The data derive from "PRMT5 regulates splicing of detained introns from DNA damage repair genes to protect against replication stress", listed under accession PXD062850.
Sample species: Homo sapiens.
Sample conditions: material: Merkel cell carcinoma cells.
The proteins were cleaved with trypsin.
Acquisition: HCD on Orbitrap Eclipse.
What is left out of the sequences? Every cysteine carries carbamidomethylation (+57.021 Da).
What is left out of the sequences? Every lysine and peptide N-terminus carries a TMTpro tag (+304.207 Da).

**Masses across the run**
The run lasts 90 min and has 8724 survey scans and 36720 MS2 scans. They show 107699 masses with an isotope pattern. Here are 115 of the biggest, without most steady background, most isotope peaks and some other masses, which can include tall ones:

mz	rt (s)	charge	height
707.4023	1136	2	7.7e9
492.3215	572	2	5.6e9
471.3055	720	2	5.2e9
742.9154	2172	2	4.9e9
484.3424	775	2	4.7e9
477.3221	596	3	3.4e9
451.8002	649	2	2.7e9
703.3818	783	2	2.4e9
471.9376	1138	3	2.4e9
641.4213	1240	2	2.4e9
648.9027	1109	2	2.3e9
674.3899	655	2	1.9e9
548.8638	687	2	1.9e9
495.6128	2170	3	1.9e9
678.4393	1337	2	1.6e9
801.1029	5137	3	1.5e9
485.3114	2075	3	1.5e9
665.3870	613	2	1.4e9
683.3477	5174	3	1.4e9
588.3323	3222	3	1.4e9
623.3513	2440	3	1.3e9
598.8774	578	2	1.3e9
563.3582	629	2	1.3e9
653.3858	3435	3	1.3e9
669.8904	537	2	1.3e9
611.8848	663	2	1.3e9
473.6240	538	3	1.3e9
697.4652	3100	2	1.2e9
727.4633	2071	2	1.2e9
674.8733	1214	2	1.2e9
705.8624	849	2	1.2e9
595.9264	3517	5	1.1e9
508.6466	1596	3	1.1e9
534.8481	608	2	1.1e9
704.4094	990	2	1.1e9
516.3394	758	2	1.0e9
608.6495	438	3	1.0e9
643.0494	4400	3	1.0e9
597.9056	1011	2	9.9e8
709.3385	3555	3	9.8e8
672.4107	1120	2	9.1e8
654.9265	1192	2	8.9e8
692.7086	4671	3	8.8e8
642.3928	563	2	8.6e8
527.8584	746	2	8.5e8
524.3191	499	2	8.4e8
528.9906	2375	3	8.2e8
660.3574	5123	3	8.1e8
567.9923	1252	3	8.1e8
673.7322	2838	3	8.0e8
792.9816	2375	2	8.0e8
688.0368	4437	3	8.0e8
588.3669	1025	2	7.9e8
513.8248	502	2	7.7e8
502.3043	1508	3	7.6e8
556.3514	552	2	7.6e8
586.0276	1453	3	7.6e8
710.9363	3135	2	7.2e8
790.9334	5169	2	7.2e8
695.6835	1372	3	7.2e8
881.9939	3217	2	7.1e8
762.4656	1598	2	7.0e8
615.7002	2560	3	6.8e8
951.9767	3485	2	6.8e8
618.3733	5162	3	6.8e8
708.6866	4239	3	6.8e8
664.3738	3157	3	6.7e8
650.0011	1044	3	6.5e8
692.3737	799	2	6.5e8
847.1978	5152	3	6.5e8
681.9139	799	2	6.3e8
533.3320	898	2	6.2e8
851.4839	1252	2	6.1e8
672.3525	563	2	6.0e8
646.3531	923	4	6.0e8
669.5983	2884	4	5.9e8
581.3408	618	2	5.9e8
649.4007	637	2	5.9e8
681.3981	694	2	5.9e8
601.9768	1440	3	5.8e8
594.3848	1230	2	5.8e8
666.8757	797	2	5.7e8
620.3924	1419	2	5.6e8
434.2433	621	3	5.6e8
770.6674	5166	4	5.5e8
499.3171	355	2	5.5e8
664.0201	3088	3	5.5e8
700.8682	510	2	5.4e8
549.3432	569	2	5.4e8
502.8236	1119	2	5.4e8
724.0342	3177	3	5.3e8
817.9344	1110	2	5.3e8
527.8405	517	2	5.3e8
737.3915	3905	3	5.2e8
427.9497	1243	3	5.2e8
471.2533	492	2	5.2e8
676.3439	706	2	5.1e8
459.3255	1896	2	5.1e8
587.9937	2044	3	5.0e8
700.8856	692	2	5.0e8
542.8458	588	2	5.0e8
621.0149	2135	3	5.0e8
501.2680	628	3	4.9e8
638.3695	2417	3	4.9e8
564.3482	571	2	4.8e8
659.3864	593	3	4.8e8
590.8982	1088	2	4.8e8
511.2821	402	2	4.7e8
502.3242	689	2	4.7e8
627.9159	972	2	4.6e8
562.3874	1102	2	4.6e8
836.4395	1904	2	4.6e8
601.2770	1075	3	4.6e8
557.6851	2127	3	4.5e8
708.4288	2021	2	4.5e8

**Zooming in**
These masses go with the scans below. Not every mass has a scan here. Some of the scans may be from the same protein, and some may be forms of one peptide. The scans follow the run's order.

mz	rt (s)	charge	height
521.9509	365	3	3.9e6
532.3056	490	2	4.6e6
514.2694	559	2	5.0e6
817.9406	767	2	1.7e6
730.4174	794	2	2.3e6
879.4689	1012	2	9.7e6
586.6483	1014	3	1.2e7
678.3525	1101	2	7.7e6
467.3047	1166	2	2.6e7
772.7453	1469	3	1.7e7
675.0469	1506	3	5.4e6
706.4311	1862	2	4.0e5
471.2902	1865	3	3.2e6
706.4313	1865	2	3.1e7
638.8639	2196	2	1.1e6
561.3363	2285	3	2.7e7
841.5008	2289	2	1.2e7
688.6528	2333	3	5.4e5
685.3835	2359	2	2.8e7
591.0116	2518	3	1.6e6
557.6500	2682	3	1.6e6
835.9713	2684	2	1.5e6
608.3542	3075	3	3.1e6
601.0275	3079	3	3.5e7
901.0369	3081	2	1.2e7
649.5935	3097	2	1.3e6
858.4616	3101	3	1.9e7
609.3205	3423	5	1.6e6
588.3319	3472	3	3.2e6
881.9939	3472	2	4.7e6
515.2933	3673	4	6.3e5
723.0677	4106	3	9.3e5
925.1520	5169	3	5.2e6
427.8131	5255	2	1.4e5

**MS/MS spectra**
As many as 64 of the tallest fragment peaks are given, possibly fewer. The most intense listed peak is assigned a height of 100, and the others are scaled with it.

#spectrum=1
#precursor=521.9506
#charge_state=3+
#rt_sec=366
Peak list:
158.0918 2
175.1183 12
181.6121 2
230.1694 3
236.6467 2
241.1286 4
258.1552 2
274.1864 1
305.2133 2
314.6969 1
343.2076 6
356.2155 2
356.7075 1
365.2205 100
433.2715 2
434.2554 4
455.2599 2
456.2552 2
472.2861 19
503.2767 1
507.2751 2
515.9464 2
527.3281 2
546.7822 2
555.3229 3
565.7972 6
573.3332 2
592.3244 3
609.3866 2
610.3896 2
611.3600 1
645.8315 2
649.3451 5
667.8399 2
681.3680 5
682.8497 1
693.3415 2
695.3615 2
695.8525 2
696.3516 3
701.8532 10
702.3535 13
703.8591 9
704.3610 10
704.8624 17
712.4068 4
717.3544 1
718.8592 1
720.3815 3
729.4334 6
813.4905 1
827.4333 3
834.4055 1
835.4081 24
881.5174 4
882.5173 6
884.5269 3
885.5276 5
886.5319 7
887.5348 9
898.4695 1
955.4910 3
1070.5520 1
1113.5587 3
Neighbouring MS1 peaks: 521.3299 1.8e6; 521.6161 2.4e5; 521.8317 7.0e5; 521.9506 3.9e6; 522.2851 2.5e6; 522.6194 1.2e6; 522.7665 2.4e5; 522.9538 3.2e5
Peptide matches:
#1 ESAGADTRPTVR [confident]
Source protein: NADH dehydrogenase [ubiquinone] iron-sulfur protein 3, mitochondrial (NDUFS3, O75489)
Identified fragments: 365.2205 y6^2; 835.4081 b6; 472.2861 y4; 175.1183 y1; 729.4334 y6; 565.7972 y11^2; 649.3451 b4; 712.4068 y6-NH3; 434.2554 b1; 1113.5587 y11-NH3; 955.4910 y9-NH3; 827.4333 y7-NH3; 592.3244 b3; 720.3815 b5; 695.3615 b11^2; 515.9464 precursor-H2O^3; 236.6467 y4^2; 546.7822 b8^2; 645.8315 b10^2; 258.1552 internal TR; 158.0918 y1-NH3; 356.2155 y6-H2O^2; 305.2133 whole tag; 455.2599 y4-NH3; 456.2552 internal TRPT; 503.2767 b2-H2O; 611.3600 y5-NH3; 314.6969 y5^2; 898.4695 y8-NH3; 274.1864 y2; 356.7075 y6-NH3^2

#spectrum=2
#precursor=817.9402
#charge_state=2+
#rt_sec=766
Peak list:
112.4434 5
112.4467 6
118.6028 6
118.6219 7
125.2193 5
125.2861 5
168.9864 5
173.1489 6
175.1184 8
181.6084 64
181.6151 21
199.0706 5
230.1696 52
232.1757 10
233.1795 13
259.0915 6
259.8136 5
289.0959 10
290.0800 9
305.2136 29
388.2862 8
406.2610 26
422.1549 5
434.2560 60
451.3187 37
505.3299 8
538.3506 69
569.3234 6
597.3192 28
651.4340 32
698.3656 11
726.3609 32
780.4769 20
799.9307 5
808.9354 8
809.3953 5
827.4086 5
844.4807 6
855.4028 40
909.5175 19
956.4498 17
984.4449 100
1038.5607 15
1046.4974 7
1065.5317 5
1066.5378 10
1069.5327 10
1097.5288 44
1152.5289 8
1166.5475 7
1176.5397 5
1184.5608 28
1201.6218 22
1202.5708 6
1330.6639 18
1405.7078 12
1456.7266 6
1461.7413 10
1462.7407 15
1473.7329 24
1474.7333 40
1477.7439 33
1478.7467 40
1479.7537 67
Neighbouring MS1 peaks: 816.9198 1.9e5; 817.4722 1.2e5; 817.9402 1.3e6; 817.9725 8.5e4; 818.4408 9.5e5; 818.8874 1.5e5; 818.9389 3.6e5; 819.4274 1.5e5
Peptide matches:
#1 EYEEEISK [confident]
Source protein: 2-oxoglutarate dehydrogenase complex component E1 (OGDH, Q02218) (or a close relative)
Identified fragments: 984.4449 b5; 538.3506 y2; 434.2560 b1; 1097.5288 b6; 855.4028 b4; 451.3187 y1; 651.4340 y3; 726.3609 b3; 305.2136 whole tag; 597.3192 b2; 1184.5608 b7; 406.2610 a1; 1201.6218 y7; 780.4769 y4; 909.5175 y5; 956.4498 a5; 1038.5607 y6; 698.3656 a3; 1069.5327 a6; 808.9354 precursor-H2O^2; 1166.5475 b7-H2O; 259.0915 internal EE; 569.3234 a2; 422.1549 internal YEE; 827.4086 a4

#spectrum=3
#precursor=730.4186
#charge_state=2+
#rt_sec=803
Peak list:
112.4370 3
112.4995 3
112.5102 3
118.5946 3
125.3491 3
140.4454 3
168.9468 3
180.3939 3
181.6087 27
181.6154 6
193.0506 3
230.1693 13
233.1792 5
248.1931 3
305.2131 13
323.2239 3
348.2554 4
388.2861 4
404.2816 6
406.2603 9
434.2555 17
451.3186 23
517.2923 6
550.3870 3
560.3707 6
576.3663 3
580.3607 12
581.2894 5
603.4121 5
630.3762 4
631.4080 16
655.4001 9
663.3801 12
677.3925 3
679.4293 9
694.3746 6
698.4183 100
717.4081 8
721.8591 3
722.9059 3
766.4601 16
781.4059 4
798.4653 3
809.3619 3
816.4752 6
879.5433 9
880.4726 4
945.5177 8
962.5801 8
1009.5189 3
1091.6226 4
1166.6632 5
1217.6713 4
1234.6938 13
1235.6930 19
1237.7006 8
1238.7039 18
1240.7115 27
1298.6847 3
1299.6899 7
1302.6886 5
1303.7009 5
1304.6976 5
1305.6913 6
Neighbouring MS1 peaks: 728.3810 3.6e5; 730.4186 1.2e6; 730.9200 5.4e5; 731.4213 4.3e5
Peptide matches:
#1 EM[Oxidation]LSVEK [confident]
Source protein: Structural maintenance of chromosomes protein 1A (SMC1A, Q14683)
Identified fragments: 698.4183 precursor-CH4SO^2; 451.3186 y1; 434.2555 b1; 766.4601 y4; 305.2131 whole tag; 580.3607 y2; 679.4293 y3; 879.5433 y5; 406.2603 a1; 717.4081 b4-CH4SO; 962.5801 y6-CH4SO; 945.5177 b6-CH4SO; 517.2923 b2-CH4SO; 816.4752 b5-CH4SO; 694.3746 b3; 581.2894 b2; 630.3762 b3-CH4SO; 880.4726 b5; 781.4059 b4; 1009.5189 b6

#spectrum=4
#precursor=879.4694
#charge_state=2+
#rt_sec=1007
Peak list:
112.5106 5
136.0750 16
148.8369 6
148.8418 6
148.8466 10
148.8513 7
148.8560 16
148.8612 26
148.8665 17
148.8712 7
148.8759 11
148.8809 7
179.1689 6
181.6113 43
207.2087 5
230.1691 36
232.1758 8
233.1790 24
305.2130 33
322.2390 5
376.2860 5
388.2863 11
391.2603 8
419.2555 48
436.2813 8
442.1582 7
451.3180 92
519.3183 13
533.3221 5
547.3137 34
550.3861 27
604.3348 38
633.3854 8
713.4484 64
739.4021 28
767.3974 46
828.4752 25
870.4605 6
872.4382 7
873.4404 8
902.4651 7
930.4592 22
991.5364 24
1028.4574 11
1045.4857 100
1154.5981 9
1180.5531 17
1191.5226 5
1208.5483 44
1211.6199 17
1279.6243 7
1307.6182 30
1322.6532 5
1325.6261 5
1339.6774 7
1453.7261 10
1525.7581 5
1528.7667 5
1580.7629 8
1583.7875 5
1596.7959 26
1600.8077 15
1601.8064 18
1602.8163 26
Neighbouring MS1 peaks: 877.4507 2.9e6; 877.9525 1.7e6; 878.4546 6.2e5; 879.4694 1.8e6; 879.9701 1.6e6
Peptide matches:
#1 NQGYYDYVK [confident]
Source protein: 2-oxoglutarate dehydrogenase complex component E1 (OGDH, Q02218)
Identified fragments: 1045.4857 b6; 451.3180 y1; 713.4484 y3; 419.2555 b1; 767.3974 b4; 1208.5483 b7; 604.3348 b3; 547.3137 b2; 305.2130 whole tag; 1307.6182 b8; 739.4021 a4; 550.3861 y2; 828.4752 y4; 991.5364 y5; 930.4592 b5; 1211.6199 y7; 1180.5531 a7; 136.0750 imm(Y); 519.3183 a2; 1028.4574 b6-NH3; 1154.5981 y6; 391.2603 a1; 902.4651 a5; 1339.6774 y8; 1279.6243 a8; 442.1582 internal YYD; 870.4605 precursor-H2O^2; 1191.5226 b7-NH3; 1322.6532 y8-NH3

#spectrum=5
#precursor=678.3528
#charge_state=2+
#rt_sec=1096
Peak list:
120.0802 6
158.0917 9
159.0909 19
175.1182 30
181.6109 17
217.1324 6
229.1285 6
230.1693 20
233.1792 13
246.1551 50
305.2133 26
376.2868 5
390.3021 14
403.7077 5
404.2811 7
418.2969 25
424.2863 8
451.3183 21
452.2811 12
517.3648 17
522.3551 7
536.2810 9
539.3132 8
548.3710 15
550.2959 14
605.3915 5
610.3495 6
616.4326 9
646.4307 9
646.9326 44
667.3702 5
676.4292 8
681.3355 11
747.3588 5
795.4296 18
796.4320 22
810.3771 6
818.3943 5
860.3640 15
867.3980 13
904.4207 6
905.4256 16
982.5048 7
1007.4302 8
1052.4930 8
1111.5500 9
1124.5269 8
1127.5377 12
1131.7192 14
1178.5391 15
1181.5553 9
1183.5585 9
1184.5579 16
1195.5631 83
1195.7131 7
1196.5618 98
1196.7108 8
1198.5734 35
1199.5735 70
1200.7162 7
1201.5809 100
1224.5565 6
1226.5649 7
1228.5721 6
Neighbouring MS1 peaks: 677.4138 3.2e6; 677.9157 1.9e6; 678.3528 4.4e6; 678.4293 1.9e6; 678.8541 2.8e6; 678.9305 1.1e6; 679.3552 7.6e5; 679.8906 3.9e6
Peptide matches:
#1 FSAGQWEAR [confident]
Source protein: Ribosomal biogenesis protein LAS1L (LAS1L, Q9Y4W2)
Identified fragments: 246.1551 y2; 175.1182 y1; 305.2133 whole tag; 159.0909 imm(W); 795.4296 b5; 452.2811 b1; 158.0917 y1-NH3; 424.2863 a1; 539.3132 b2; 610.3495 b3; 120.0802 imm(F); 904.4207 y8; 229.1285 y2-NH3; 667.3702 b4

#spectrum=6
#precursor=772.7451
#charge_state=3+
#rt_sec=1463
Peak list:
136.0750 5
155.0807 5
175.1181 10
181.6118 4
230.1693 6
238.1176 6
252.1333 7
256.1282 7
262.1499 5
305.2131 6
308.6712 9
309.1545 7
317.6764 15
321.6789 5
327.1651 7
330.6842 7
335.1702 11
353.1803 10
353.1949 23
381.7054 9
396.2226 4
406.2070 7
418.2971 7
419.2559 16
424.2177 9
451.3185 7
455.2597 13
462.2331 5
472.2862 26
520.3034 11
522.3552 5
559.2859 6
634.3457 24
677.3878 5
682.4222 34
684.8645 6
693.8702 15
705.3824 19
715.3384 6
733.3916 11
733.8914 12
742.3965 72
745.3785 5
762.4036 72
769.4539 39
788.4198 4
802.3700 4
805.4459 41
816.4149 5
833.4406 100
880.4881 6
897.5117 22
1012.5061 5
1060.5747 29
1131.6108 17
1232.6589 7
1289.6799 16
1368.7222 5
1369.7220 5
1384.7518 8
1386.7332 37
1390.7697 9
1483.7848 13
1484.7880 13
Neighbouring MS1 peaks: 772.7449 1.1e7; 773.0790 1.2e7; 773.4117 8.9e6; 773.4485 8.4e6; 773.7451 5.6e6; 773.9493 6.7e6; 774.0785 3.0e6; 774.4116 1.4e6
Peptide matches:
#1 NTNAGAPPGTAYQSPLPLSR [confident]
Source protein: 2-oxoglutarate dehydrogenase complex component E1 (OGDH, Q02218)
Identified fragments: 833.4406 b6; 762.4036 b5; 742.3965 y14^2; 805.4459 a6; 769.4539 y7; 1386.7332 y13; 682.4222 y6; 1060.5747 y9; 472.2862 y4; 634.3457 b3; 897.5117 y8; 705.3824 b4; 1131.6108 y10; 419.2559 b1; 1289.6799 y12; 693.8702 y13^2; 1484.7880 y14 iso1; 1483.7848 y14; 455.2597 y4-NH3; 733.8914 y14-H2O^2 iso1; 520.3034 b2; 733.3916 y14-H2O^2; 353.1803 internal PPGT; 175.1181 y1; 424.2177 internal PPGTA; 252.1333 internal PPG; 327.1651 internal PGTA; 256.1282 internal PGT; 1232.6589 y11; 238.1176 internal PGT-H2O; 880.4881 y8-NH3; 305.2131 whole tag; 684.8645 y13-H2O^2; 745.3785 b5-NH3; 1369.7220 y13-H2O iso1; 677.3878 a4; 262.1499 y2; 136.0750 imm(Y); 816.4149 b6-NH3; 155.0807 internal PG; 1368.7222 y13-H2O

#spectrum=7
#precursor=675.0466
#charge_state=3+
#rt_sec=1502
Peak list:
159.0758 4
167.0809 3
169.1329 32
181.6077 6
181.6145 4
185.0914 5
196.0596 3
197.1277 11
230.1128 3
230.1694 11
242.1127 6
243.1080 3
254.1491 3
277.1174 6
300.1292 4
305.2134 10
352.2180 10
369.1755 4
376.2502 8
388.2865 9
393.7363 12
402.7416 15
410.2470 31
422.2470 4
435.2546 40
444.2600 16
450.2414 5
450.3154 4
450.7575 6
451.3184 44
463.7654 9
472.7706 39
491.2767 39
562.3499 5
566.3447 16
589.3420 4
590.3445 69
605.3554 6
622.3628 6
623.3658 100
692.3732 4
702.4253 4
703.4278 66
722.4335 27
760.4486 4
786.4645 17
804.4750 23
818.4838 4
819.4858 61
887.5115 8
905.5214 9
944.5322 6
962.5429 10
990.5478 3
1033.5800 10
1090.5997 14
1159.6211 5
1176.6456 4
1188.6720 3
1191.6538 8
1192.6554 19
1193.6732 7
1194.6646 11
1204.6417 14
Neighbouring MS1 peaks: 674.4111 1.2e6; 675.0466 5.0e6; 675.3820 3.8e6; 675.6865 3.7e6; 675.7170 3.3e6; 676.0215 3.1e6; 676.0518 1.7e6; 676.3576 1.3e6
Peptide matches:
#1 ADVLTTGAGNPVGDK [confident]
Source protein: Catalase (CAT, P04040)
Identified fragments: 623.3658 y3; 590.3445 b3; 703.4278 b4; 819.4858 y5; 451.3184 y1; 491.2767 b2; 169.1329 internal PV-CO; 410.2470 y5^2; 722.4335 y4; 804.4750 b5; 786.4645 b5-H2O; 566.3447 y2; 1204.6417 b10; 1090.5997 b9; 197.1277 internal PV; 305.2134 whole tag; 962.5429 b7; 1033.5800 b8; 905.5214 b6; 887.5115 b6-H2O; 376.2502 b1; 944.5322 b7-H2O; 605.3554 y3-H2O; 562.3499 a3; 300.1292 internal GAGN; 369.1755 internal PVGD; 159.0758 internal TG; 1176.6456 a10; 990.5478 y7; 230.1128 internal TGA; 243.1080 internal AGN; 254.1491 internal PVG

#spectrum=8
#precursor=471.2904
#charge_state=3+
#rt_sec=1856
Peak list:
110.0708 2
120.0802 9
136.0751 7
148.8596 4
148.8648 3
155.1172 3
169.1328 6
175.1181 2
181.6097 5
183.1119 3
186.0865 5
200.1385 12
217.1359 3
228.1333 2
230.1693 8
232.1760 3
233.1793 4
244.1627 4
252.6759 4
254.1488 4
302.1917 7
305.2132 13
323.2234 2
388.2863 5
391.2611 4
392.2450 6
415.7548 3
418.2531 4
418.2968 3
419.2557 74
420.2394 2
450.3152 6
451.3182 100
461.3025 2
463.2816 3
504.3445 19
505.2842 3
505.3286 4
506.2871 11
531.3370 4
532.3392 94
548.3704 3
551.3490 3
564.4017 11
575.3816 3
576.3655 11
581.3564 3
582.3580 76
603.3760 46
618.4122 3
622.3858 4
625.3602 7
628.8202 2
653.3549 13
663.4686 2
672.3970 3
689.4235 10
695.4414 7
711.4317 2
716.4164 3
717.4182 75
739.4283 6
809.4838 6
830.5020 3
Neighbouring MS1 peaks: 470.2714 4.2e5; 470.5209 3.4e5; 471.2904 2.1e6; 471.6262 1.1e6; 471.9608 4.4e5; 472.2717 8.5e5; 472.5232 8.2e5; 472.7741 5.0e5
Peptide matches:
#1 NIANIMK [confident]
Source protein: ERI1 exoribonuclease 3 (ERI3, O43414)
Identified fragments: 451.3182 y1; 532.3392 b2; 582.3580 y2; 717.4182 b4; 419.2557 b1; 603.3760 b3; 504.3445 a2; 305.2132 whole tag; 200.1385 internal NI-CO; 689.4235 a4; 695.4414 y3; 809.4838 y4; 186.0865 internal AN; 391.2611 a1; 830.5020 b5; 575.3816 a3; 228.1333 internal NI

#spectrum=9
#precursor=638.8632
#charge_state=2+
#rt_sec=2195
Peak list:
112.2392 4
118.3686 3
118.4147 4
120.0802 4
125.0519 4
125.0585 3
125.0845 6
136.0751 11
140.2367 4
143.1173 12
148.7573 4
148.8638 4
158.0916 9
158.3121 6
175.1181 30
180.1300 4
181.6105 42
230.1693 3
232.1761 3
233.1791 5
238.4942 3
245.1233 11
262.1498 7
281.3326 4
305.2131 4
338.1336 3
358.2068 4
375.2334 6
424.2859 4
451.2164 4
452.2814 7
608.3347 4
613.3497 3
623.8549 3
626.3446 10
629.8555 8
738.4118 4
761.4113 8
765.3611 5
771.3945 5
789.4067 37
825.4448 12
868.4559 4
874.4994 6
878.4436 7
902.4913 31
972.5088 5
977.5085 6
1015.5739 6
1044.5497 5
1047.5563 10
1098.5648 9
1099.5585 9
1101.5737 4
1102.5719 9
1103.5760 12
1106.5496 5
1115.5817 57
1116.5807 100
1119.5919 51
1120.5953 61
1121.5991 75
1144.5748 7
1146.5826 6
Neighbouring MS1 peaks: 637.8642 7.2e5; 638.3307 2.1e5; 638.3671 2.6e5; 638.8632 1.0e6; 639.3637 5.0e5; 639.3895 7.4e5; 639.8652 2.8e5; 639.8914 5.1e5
Peptide matches:
#1 FSSYLLSR [confident]
Source protein: ERI1 exoribonuclease 3 (ERI3, O43414)
Identified fragments: 789.4067 b4; 902.4913 b5; 175.1181 y1; 825.4448 y7; 245.1233 y2-NH3; 136.0751 imm(Y); 626.3446 b3; 158.0916 y1-NH3; 761.4113 a4; 629.8555 precursor-H2O^2; 262.1498 y2; 452.2814 b1; 1015.5739 b6; 375.2334 y3; 874.4994 a5; 771.3945 b4-H2O; 120.0802 imm(F); 608.3347 b3-H2O; 424.2859 a1; 305.2131 whole tag; 738.4118 y6; 451.2164 internal SSYL; 358.2068 y3-NH3; 338.1336 internal SSY

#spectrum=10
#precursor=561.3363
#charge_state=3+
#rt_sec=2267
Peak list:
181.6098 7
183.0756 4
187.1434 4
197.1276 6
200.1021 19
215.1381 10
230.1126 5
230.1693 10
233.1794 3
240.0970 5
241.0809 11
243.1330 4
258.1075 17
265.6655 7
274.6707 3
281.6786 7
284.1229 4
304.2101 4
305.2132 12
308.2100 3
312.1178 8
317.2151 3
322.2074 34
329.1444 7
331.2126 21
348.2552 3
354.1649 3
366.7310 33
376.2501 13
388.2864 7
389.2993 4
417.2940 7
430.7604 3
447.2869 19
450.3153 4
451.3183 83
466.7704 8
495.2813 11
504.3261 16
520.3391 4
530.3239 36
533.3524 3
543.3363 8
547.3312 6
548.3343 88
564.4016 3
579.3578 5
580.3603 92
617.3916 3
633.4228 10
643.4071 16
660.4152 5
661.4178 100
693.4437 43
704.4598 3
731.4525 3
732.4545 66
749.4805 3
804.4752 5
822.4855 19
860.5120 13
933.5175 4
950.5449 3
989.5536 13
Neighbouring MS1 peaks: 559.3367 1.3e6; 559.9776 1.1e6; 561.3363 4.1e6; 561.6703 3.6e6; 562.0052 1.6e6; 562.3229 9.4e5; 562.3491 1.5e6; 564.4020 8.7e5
Peptide matches:
#1 AATLAQELEK [confident]
Source protein: Structural maintenance of chromosomes protein 1A (SMC1A, Q14683)
Identified fragments: 661.4178 b4; 580.3603 y2; 548.3343 b3; 451.3183 y1; 732.4545 b5; 693.4437 y3; 530.3239 b3-H2O; 822.4855 y4; 200.1021 internal AQ; 447.2869 b2; 258.1075 internal QE; 643.4071 b4-H2O; 989.5536 b7; 376.2501 b1; 860.5120 b6; 305.2132 whole tag; 633.4228 a4; 215.1381 internal TL; 466.7704 y5-H2O^2; 329.1444 internal AQE; 281.6786 y2-H2O^2; 197.1276 internal TL-H2O; 240.0970 internal QE-H2O; 230.1126 internal QE-CO; 804.4752 y4-H2O; 243.1330 internal EL; 933.5175 y5-NH3; 187.1434 internal TL-CO; 520.3391 a3; 950.5449 y5; 704.4598 a5; 348.2552 a1

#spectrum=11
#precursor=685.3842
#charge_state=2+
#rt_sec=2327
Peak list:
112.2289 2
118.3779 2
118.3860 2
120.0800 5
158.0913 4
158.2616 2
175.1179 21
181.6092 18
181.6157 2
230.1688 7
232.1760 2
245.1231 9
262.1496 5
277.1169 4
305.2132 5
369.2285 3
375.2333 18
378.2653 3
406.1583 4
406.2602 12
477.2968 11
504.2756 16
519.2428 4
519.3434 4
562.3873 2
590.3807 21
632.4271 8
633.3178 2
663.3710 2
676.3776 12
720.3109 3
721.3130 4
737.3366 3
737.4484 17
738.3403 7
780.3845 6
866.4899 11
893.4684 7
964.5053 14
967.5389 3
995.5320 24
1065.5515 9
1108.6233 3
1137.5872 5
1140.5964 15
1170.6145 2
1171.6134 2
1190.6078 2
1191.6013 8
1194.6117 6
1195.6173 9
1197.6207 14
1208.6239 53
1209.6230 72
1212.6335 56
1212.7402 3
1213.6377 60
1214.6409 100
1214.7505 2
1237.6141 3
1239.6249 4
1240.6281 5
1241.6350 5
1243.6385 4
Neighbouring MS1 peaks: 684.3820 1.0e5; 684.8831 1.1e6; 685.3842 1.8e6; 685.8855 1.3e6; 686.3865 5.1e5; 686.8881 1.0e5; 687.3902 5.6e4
Peptide matches:
#1 TALFEEISR [confident]
Source protein: Structural maintenance of chromosomes protein 1A (SMC1A, Q14683)
Identified fragments: 995.5320 b6; 590.3807 b3; 175.1179 y1; 375.2333 y3; 737.4484 b4; 504.2756 y4; 964.5053 y8; 676.3776 precursor-H2O^2; 406.2602 b1; 477.2968 b2; 866.4899 b5; 245.1231 y2-NH3; 893.4684 y7; 780.3845 y6; 120.0800 imm(F); 262.1496 y2; 305.2132 whole tag; 519.2428 internal LFEE; 158.0913 y1-NH3; 406.1583 internal FEE; 967.5389 a6; 1108.6233 b7; 378.2653 a1; 562.3873 a3; 633.3178 y5

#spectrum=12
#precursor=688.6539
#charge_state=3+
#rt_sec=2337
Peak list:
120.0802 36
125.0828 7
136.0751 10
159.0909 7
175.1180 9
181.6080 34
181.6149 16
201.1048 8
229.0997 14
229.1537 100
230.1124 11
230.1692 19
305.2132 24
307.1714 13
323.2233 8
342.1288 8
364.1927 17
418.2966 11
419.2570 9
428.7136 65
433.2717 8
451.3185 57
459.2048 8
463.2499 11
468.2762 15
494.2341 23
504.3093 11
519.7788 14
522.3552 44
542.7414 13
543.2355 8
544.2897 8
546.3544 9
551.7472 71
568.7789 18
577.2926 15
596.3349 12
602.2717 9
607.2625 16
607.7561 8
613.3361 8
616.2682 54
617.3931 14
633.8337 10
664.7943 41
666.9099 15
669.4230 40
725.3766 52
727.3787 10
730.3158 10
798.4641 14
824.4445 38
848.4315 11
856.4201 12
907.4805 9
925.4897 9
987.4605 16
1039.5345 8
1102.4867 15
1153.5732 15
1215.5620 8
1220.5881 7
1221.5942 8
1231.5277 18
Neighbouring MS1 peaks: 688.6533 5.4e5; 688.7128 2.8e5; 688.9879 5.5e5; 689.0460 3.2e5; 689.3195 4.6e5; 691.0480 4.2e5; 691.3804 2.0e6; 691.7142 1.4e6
Peptide matches:
#1 NGHNEMDEPMFTQPL [confident]
Source protein: 2-oxoglutarate dehydrogenase complex component E1 (OGDH, Q02218)
Identified fragments: 229.1537 y2; 551.7472 b7^2; 428.7136 b5^2; 616.2682 b8^2; 664.7943 b9^2; 120.0802 imm(F); 305.2132 whole tag; 494.2341 b6^2; 1231.5277 b8; 364.1927 b4^2; 607.2625 b8-H2O^2; 987.4605 b6; 1102.4867 b7; 229.0997 internal PM; 307.1714 b3^2; 542.7414 b7-H2O^2; 856.4201 b5; 230.1124 internal TQ; 730.3158 b10^2; 727.3787 b4; 419.2570 b1; 613.3361 b3; 607.7561 b8-NH3^2; 342.1288 internal DEP; 543.2355 b7-NH3^2; 201.1048 internal PM-CO

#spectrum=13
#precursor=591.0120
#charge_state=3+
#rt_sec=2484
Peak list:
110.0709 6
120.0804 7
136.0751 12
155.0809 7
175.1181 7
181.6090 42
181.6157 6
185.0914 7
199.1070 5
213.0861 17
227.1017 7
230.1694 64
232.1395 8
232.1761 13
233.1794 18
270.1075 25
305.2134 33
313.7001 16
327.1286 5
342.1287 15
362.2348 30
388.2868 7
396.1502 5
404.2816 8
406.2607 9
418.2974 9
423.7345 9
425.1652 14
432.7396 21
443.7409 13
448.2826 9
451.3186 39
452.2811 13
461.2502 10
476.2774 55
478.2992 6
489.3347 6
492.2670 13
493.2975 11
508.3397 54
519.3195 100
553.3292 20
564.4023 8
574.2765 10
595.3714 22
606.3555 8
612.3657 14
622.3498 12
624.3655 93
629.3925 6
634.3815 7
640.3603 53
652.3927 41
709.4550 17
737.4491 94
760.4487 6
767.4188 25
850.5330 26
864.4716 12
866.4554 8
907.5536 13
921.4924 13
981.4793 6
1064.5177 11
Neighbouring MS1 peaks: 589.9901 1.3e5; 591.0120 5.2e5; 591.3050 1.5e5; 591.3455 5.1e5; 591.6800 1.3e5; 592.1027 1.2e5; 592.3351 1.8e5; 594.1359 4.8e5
Peptide matches:
#1 FTAIIGPN[Deamidated]GSGK [confident]
Source protein: Structural maintenance of chromosomes protein 1A (SMC1A, Q14683)
Identified fragments: 737.4491 b4; 624.3655 b3; 508.3397 y2; 652.3927 y4; 451.3186 y1; 305.2134 whole tag; 850.5330 b5; 270.1075 internal GPN[Deamidated]; 767.4188 y5; 595.3714 y3; 432.7396 y6^2; 553.3292 b2; 213.0861 internal PN[Deamidated]; 709.4550 a4; 452.2811 b1; 907.5536 b6; 921.4924 y7; 864.4716 y6; 461.2502 y7^2; 423.7345 y6-H2O^2; 606.3555 b3-H2O; 185.0914 internal PN[Deamidated]-CO; 155.0809 internal GP; 120.0804 imm(F); 634.3815 y4-H2O; 327.1286 internal GPN[Deamidated]G

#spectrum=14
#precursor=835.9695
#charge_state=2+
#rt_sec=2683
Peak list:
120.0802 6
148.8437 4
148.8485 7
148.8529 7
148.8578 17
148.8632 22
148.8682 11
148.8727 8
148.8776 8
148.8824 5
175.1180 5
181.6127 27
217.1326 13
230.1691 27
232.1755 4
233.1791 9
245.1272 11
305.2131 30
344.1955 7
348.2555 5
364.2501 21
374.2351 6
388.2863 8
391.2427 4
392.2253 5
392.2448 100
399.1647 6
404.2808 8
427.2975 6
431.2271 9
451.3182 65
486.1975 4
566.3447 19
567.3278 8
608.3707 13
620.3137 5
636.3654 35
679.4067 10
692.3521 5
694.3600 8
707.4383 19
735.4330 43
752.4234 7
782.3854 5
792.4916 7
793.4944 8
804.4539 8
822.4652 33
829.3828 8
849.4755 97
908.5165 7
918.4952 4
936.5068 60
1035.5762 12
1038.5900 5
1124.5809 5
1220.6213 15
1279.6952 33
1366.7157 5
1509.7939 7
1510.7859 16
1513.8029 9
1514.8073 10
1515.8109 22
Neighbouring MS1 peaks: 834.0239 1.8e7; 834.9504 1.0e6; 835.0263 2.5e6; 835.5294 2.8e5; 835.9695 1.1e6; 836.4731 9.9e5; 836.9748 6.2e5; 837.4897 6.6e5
Peptide matches:
#1 SPFVSPWDK [confident]
Source protein: Putative ATP-dependent RNA helicase DHX57 (DHX57, Q6P158)
Identified fragments: 392.2448 b1; 849.4755 y4; 451.3182 y1; 936.5068 y5; 735.4330 b4; 636.3654 b3; 822.4652 b5; 1279.6952 y8; 305.2131 whole tag; 364.2501 a1; 707.4383 a4; 566.3447 y2; 1220.6213 b8; 608.3707 a3; 217.1326 internal PF-CO; 1035.5762 y6; 245.1272 internal PF; 431.2271 internal PFVS; 804.4539 b5-H2O; 344.1955 internal PFV; 752.4234 y3; 399.1647 internal PWD; 120.0802 imm(F); 918.4952 y5-H2O; 486.1975 internal SPWD

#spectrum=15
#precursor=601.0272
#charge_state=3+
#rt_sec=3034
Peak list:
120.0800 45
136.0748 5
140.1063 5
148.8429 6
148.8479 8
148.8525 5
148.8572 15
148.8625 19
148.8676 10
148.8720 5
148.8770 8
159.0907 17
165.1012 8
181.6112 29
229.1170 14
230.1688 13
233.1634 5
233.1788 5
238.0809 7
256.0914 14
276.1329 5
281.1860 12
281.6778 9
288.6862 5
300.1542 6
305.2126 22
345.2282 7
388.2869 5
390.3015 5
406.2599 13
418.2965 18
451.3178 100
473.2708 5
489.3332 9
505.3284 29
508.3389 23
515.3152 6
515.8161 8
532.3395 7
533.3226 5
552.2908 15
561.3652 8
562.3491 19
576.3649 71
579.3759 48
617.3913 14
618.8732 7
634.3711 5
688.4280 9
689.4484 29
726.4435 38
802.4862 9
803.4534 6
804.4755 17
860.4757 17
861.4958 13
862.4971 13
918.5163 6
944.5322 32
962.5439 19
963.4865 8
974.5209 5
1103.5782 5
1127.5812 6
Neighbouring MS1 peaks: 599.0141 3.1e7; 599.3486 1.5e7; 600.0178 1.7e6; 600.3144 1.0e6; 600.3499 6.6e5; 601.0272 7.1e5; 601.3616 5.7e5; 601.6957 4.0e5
Peptide matches:
#1 TVALDGTLFQK [confident]
Source protein: Structural maintenance of chromosomes protein 1A (SMC1A, Q14683)
Identified fragments: 451.3178 y1; 576.3649 b3; 579.3759 y2; 120.0800 imm(F); 726.4435 y3; 944.5322 b7-H2O; 689.4484 b4; 505.3284 b2; 305.2126 whole tag; 562.3491 y2-NH3; 962.5439 b7; 804.4755 b5; 229.1170 internal LD; 862.4971 b6 iso1; 406.2599 b1; 861.4958 b6; 281.6778 y2-NH3^2; 561.3652 y2-H2O; 300.1542 internal ALD; 276.1329 internal FQ

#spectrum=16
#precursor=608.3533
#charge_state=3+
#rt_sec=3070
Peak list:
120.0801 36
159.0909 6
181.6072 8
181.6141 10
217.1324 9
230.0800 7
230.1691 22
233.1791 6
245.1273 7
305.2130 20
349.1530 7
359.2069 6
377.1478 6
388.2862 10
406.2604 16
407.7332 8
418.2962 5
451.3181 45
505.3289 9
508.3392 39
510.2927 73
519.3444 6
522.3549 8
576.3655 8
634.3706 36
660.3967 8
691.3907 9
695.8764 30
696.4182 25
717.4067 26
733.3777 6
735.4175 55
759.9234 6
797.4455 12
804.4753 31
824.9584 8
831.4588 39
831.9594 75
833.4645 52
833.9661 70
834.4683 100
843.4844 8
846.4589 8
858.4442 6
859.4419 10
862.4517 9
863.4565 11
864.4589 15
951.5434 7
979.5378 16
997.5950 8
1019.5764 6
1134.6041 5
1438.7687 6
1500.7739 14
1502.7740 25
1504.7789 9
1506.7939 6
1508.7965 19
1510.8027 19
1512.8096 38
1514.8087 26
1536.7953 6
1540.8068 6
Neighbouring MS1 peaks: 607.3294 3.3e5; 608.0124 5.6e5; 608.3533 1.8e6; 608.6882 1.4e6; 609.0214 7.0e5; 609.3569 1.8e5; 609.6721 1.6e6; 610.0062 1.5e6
Peptide matches: none found

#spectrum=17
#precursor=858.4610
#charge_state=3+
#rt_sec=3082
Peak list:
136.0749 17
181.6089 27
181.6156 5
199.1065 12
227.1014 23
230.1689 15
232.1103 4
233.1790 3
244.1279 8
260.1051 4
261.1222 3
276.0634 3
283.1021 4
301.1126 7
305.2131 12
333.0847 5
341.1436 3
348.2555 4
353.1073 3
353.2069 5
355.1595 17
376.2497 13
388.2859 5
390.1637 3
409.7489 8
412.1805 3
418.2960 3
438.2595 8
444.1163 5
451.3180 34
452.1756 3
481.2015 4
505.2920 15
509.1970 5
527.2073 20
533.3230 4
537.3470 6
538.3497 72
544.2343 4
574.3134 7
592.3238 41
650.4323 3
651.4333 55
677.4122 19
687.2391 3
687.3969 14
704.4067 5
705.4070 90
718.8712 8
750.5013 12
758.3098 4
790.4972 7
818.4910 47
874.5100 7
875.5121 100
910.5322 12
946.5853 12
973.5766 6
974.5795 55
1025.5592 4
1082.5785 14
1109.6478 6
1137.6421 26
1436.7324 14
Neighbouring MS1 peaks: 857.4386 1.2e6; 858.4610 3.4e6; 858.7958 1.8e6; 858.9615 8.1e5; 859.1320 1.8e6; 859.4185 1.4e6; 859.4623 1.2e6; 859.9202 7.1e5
Peptide matches:
#1 AESLIGVYPEQGDCVISK [confident]
Source protein: Structural maintenance of chromosomes protein 1A (SMC1A, Q14683)
Identified fragments: 875.5121 b6; 705.4070 b4; 538.3497 y2; 974.5795 b7; 651.4333 y3; 818.4910 b5; 592.3238 b3; 451.3180 y1; 1137.6421 b8; 227.1014 internal PE; 527.2073 internal PEQGD; 677.4122 a4; 136.0749 imm(Y); 355.1595 internal PEQ; 505.2920 b2; 687.3969 b4-H2O; 1436.7324 y10; 1082.5785 y7; 376.2497 b1; 946.5853 a7; 305.2131 whole tag; 910.5322 y5; 199.1065 internal PE-CO; 750.5013 y4; 718.8712 y10^2; 301.1126 internal QGD; 790.4972 a5; 574.3134 b3-H2O; 1109.6478 a8; 333.0847 internal GDC; 1025.5592 y6; 232.1103 internal CV-CO; 260.1051 internal CV; 348.2555 a1; 390.1637 internal YPE; 412.1805 internal PEQG; 276.0634 internal DC; 687.2391 internal PEQGDC; 261.1222 internal YP

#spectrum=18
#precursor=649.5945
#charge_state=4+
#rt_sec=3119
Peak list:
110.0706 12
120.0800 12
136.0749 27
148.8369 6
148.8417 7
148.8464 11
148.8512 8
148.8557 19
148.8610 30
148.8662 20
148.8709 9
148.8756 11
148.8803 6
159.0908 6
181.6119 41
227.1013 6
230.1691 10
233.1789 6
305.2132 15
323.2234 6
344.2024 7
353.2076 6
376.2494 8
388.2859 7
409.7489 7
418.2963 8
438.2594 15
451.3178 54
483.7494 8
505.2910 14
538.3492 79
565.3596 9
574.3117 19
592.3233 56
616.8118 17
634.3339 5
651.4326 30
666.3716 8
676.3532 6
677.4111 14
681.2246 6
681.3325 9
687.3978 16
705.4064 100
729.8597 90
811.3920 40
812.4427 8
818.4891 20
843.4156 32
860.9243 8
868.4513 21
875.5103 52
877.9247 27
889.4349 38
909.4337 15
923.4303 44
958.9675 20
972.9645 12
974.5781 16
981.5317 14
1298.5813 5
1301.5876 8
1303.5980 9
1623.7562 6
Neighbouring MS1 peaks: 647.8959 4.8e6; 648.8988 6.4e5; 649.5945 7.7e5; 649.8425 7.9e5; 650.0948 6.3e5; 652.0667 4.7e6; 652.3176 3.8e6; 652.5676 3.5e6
Relative to scan 17, the neutral mass is about 21.99 Da heavier. Shared peaks include scan 17's b3, b4, b5, b6, b7, y1, y2 and y3. Shifted by that mass, divided by the ion's charge: that scan's y10^2 to 729.8597.
Peptide matches:
#1 AESLIGVYPEQGDCVISK plus a sodium ion in place of a proton (+21.982 Da), site not determined [probable]
Source protein: Structural maintenance of chromosomes protein 1A (SMC1A, Q14683)
Identified fragments: 705.4064 b4; 729.8597 y10^2; 538.3492 y2; 592.3233 b3; 451.3178 y1; 875.5103 b6; 811.3920 y11^2; 889.4349 y13^2; 651.4326 y3; 136.0749 imm(Y); 818.4891 b5; 574.3117 b3-H2O; 616.8118 y8^2; 974.5781 b7; 687.3978 b4-H2O; 305.2132 whole tag; 505.2910 b2; 677.4111 a4; 681.3325 y9^2; 376.2494 b1; 860.9243 y12^2; 227.1013 internal PE

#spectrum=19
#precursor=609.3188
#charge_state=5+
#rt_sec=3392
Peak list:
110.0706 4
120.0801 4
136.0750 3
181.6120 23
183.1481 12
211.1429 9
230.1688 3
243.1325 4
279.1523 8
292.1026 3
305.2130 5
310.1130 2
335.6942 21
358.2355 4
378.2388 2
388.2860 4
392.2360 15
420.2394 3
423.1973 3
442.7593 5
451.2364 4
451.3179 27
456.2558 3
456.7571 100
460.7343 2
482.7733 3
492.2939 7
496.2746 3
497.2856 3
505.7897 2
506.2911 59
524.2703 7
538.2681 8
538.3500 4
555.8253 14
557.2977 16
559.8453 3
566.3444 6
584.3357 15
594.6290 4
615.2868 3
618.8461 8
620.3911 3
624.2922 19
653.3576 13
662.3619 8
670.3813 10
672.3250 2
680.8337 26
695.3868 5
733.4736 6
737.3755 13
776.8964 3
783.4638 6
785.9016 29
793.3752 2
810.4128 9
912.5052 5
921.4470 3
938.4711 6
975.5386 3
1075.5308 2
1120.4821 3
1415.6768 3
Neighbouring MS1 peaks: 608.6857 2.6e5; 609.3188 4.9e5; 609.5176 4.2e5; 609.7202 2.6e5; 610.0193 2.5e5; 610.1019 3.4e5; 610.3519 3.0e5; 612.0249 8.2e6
Peptide matches:
#1 DHIIEVVGSSMPLIGDHQDEDK [confident]
Source protein: Synapsin-1 (SYN1, P17600)
Identified fragments: 456.7571 b5^2; 506.2911 b6^2; 785.9016 y11^2; 451.3179 y1; 680.8337 y9^2; 335.6942 b3^2; 624.2922 y8^2; 557.2977 b2; 392.2360 b4^2; 584.3357 b8^2; 555.8253 b7^2; 737.3755 y10^2; 183.1481 internal PL-CO; 670.3813 b3; 211.1429 internal PL; 810.4128 y4; 662.3619 b10-H2O^2; 618.8461 b9-H2O^2; 538.2681 y6^2; 279.1523 b2^2; 524.2703 y11^3; 566.3444 y2; 938.4711 y5; 783.4638 b4; 695.3868 y3; 305.2130 whole tag; 912.5052 b5; 110.0706 imm(H); 243.1325 internal IE; 420.2394 b1; 776.8964 y11-H2O^2; 615.2868 y8-H2O^2; 423.1973 internal IGDH; 496.2746 internal PLIGD; 497.2856 b6-H2O^2; 921.4470 y5-NH3; 672.3250 y9-NH3^2; 1075.5308 y6; 310.1130 internal GDH; 460.7343 y5-H2O^2

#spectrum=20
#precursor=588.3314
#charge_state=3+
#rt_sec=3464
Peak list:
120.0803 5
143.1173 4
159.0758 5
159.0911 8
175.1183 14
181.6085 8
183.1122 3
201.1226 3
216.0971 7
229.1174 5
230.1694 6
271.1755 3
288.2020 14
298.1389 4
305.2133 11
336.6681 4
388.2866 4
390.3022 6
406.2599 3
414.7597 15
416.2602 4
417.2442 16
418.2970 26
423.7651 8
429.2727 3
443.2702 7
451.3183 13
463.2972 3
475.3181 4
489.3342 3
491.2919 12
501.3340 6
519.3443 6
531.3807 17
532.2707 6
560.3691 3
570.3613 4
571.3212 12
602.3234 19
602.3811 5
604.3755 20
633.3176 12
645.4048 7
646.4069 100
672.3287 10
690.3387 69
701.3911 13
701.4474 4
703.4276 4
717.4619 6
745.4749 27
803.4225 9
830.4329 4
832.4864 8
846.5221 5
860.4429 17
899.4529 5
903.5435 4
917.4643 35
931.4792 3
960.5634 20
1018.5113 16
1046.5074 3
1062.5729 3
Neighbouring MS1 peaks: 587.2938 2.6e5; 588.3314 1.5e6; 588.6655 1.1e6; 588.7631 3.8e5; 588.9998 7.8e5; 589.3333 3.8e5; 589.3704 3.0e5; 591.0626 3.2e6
Peptide matches:
#1 LLDVTGGLGTDELR [confident]
Source protein: Ribosomal biogenesis protein LAS1L (LAS1L, Q9Y4W2)
Identified fragments: 646.4069 b3; 690.3387 y6; 917.4643 y9; 745.4749 b4; 418.2970 b1; 960.5634 b7; 531.3807 b2; 860.4429 y8; 417.2442 y3; 1018.5113 y10; 288.2020 y2; 175.1183 y1; 633.3176 y5; 305.2133 whole tag; 672.3287 y6-H2O; 803.4225 y7; 216.0971 internal TGG; 532.2707 y4; 390.3022 a1; 899.4529 y9-H2O; 159.0758 internal TG; 846.5221 b5; 229.1174 internal LD; 903.5435 b6; 336.6681 y6-H2O^2; 183.1122 internal VT-H2O; 201.1226 internal VT; 271.1755 y2-NH3

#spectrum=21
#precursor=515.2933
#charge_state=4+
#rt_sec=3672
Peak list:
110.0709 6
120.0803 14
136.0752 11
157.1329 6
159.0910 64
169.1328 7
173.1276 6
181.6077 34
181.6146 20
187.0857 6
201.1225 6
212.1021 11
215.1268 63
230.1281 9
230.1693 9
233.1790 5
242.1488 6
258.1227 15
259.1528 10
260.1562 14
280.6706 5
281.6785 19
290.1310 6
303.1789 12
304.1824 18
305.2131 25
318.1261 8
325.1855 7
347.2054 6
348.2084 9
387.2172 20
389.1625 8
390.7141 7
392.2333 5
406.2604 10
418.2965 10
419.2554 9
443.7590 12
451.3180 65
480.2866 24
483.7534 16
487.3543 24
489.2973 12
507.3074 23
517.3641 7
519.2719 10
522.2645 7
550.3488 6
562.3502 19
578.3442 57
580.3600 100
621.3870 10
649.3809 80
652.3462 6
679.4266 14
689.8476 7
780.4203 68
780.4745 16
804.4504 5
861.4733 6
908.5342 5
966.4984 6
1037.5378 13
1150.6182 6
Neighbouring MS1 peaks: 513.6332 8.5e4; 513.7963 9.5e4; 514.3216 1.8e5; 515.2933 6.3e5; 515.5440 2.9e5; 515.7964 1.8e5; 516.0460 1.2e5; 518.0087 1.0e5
Peptide matches:
#1 TTAAMWALQTVEK [confident]
Source protein: Transmembrane protein 205 (TMEM205, Q6UW68)
Identified fragments: 580.3600 y2; 649.3809 b4; 780.4203 b5; 451.3180 y1; 159.0910 imm(W); 578.3442 b3; 305.2131 whole tag; 507.3074 b2; 281.6785 y2-H2O^2; 562.3502 y2-H2O; 780.4745 y4; 258.1227 internal WA; 679.4266 y3; 1037.5378 b7; 489.2973 b2-H2O; 406.2604 b1; 621.3870 a4; 230.1281 internal WA-CO; 389.1625 internal AMW; 318.1261 internal MW; 550.3488 a3; 242.1488 internal LQ; 966.4984 b6; 201.1225 internal TV; 173.1276 internal TV-CO; 290.1310 internal MW-CO; 1150.6182 b8; 908.5342 y5

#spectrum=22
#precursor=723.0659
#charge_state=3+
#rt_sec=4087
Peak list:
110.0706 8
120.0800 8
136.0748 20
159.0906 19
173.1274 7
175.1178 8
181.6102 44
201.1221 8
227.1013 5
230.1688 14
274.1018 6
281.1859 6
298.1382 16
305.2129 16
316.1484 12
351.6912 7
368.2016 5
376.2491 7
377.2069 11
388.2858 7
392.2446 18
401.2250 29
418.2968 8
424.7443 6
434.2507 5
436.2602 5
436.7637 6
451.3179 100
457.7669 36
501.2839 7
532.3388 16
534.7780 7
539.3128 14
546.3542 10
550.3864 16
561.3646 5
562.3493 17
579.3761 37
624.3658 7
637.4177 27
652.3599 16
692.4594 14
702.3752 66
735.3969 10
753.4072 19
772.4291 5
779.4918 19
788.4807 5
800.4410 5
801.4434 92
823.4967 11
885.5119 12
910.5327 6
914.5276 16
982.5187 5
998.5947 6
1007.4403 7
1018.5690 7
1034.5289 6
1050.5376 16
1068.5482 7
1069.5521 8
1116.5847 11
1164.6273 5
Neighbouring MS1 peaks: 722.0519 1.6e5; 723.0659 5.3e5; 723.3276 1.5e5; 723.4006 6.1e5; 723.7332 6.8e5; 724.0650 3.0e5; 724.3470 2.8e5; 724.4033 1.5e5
Peptide matches:
#1 SPYTLDSLYWSVK [confident]
Source protein: Ribosomal biogenesis protein LAS1L (LAS1L, Q9Y4W2)
Identified fragments: 451.3179 y1; 637.4177 y3; 136.0748 imm(Y); 753.4072 b4; 159.0906 imm(W); 392.2446 b1; 298.1382 internal LDS-H2O; 305.2129 whole tag; 550.3864 y2; 1050.5376 b7-H2O; 652.3599 b3; 316.1484 internal LDS; 823.4967 y4; 735.3969 b4-H2O; 1069.5521 b7 iso1; 1068.5482 b7; 624.3658 a3

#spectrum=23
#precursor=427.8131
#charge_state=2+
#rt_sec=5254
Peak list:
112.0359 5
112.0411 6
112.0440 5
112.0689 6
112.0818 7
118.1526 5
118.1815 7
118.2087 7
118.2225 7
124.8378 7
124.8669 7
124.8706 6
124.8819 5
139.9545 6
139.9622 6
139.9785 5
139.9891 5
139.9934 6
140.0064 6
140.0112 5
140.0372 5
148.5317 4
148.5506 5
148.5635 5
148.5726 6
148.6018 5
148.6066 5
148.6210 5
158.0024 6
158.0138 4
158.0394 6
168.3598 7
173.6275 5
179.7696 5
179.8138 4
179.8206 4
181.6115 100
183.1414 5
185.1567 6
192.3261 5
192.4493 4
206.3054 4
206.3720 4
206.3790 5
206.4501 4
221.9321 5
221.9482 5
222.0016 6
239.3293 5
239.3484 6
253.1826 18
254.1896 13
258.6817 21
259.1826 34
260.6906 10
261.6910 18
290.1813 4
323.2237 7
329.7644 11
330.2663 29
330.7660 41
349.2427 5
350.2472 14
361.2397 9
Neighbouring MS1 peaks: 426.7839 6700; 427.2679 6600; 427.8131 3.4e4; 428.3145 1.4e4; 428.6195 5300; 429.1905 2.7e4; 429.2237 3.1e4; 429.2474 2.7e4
Peptide matches: unidentified

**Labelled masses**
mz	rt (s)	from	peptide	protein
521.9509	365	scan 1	ESAGADTRPTVR	NDUFS3
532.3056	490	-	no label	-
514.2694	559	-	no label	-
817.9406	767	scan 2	EYEEEISK	OGDH (or a close relative)
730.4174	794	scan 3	EM[Oxidation]LSVEK	SMC1A
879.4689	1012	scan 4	NQGYYDYVK	OGDH
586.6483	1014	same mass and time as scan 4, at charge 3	NQGYYDYVK	OGDH
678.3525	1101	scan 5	FSAGQWEAR	LAS1L
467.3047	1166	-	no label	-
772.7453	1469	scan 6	NTNAGAPPGTAYQSPLPLSR	OGDH
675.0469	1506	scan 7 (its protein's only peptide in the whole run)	ADVLTTGAGNPVGDK	CAT (rests on one peptide)
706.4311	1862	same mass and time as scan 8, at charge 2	NIANIMK	ERI3
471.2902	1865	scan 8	NIANIMK	ERI3
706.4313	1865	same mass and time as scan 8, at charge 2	NIANIMK	ERI3
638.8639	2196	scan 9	FSSYLLSR	ERI3
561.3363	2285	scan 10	AATLAQELEK	SMC1A
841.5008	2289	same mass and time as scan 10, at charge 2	AATLAQELEK	SMC1A
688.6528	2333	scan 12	NGHNEMDEPMFTQPL	OGDH
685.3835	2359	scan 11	TALFEEISR	SMC1A
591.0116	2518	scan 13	FTAIIGPN[Deamidated]GSGK	SMC1A
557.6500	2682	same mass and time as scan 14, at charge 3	SPFVSPWDK	DHX57
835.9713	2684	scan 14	SPFVSPWDK	DHX57
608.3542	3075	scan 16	no label	-
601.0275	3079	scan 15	TVALDGTLFQK	SMC1A
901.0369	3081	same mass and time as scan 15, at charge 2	TVALDGTLFQK	SMC1A
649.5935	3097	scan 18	AESLIGVYPEQGDCVISK and a sodium ion in place of a proton (+21.982 Da), position not fixed by the fragments	SMC1A
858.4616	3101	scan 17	AESLIGVYPEQGDCVISK	SMC1A
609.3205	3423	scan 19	DHIIEVVGSSMPLIGDHQDEDK	SYN1
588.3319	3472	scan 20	LLDVTGGLGTDELR	LAS1L
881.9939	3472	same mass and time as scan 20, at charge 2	LLDVTGGLGTDELR	LAS1L
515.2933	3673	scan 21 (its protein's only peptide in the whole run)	TTAAMWALQTVEK	TMEM205 (rests on one peptide)
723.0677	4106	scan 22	SPYTLDSLYWSVK	LAS1L
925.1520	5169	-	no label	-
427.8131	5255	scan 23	no label	-

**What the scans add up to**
- Scans 2, 4, 6 and 12: 4 peptides of 2-oxoglutarate dehydrogenase complex component E1 (OGDH, Q02218). These scans cover residues 82-101, 511-525, 554-561 and 962-970 of its 1023 residues. 1 of the peptides could also come from a close relative.
- Scans 3, 10, 11, 13, 15, 17 and 18: 6 peptides of Structural maintenance of chromosomes protein 1A (SMC1A, Q14683). These scans cover residues 27-38, 152-160, 339-345, 386-395, 638-648 and 1197-1214 of its 1233 residues.
- Scans 5, 20 and 22: 3 peptides of Ribosomal biogenesis protein LAS1L (LAS1L, Q9Y4W2). These scans cover residues 99-112, 440-448 and 528-540 of its 734 residues.
- Scans 8 and 9: 2 peptides of ERI1 exoribonuclease 3 (ERI3, O43414). These scans cover residues 90-97 and 315-321 of its 337 residues.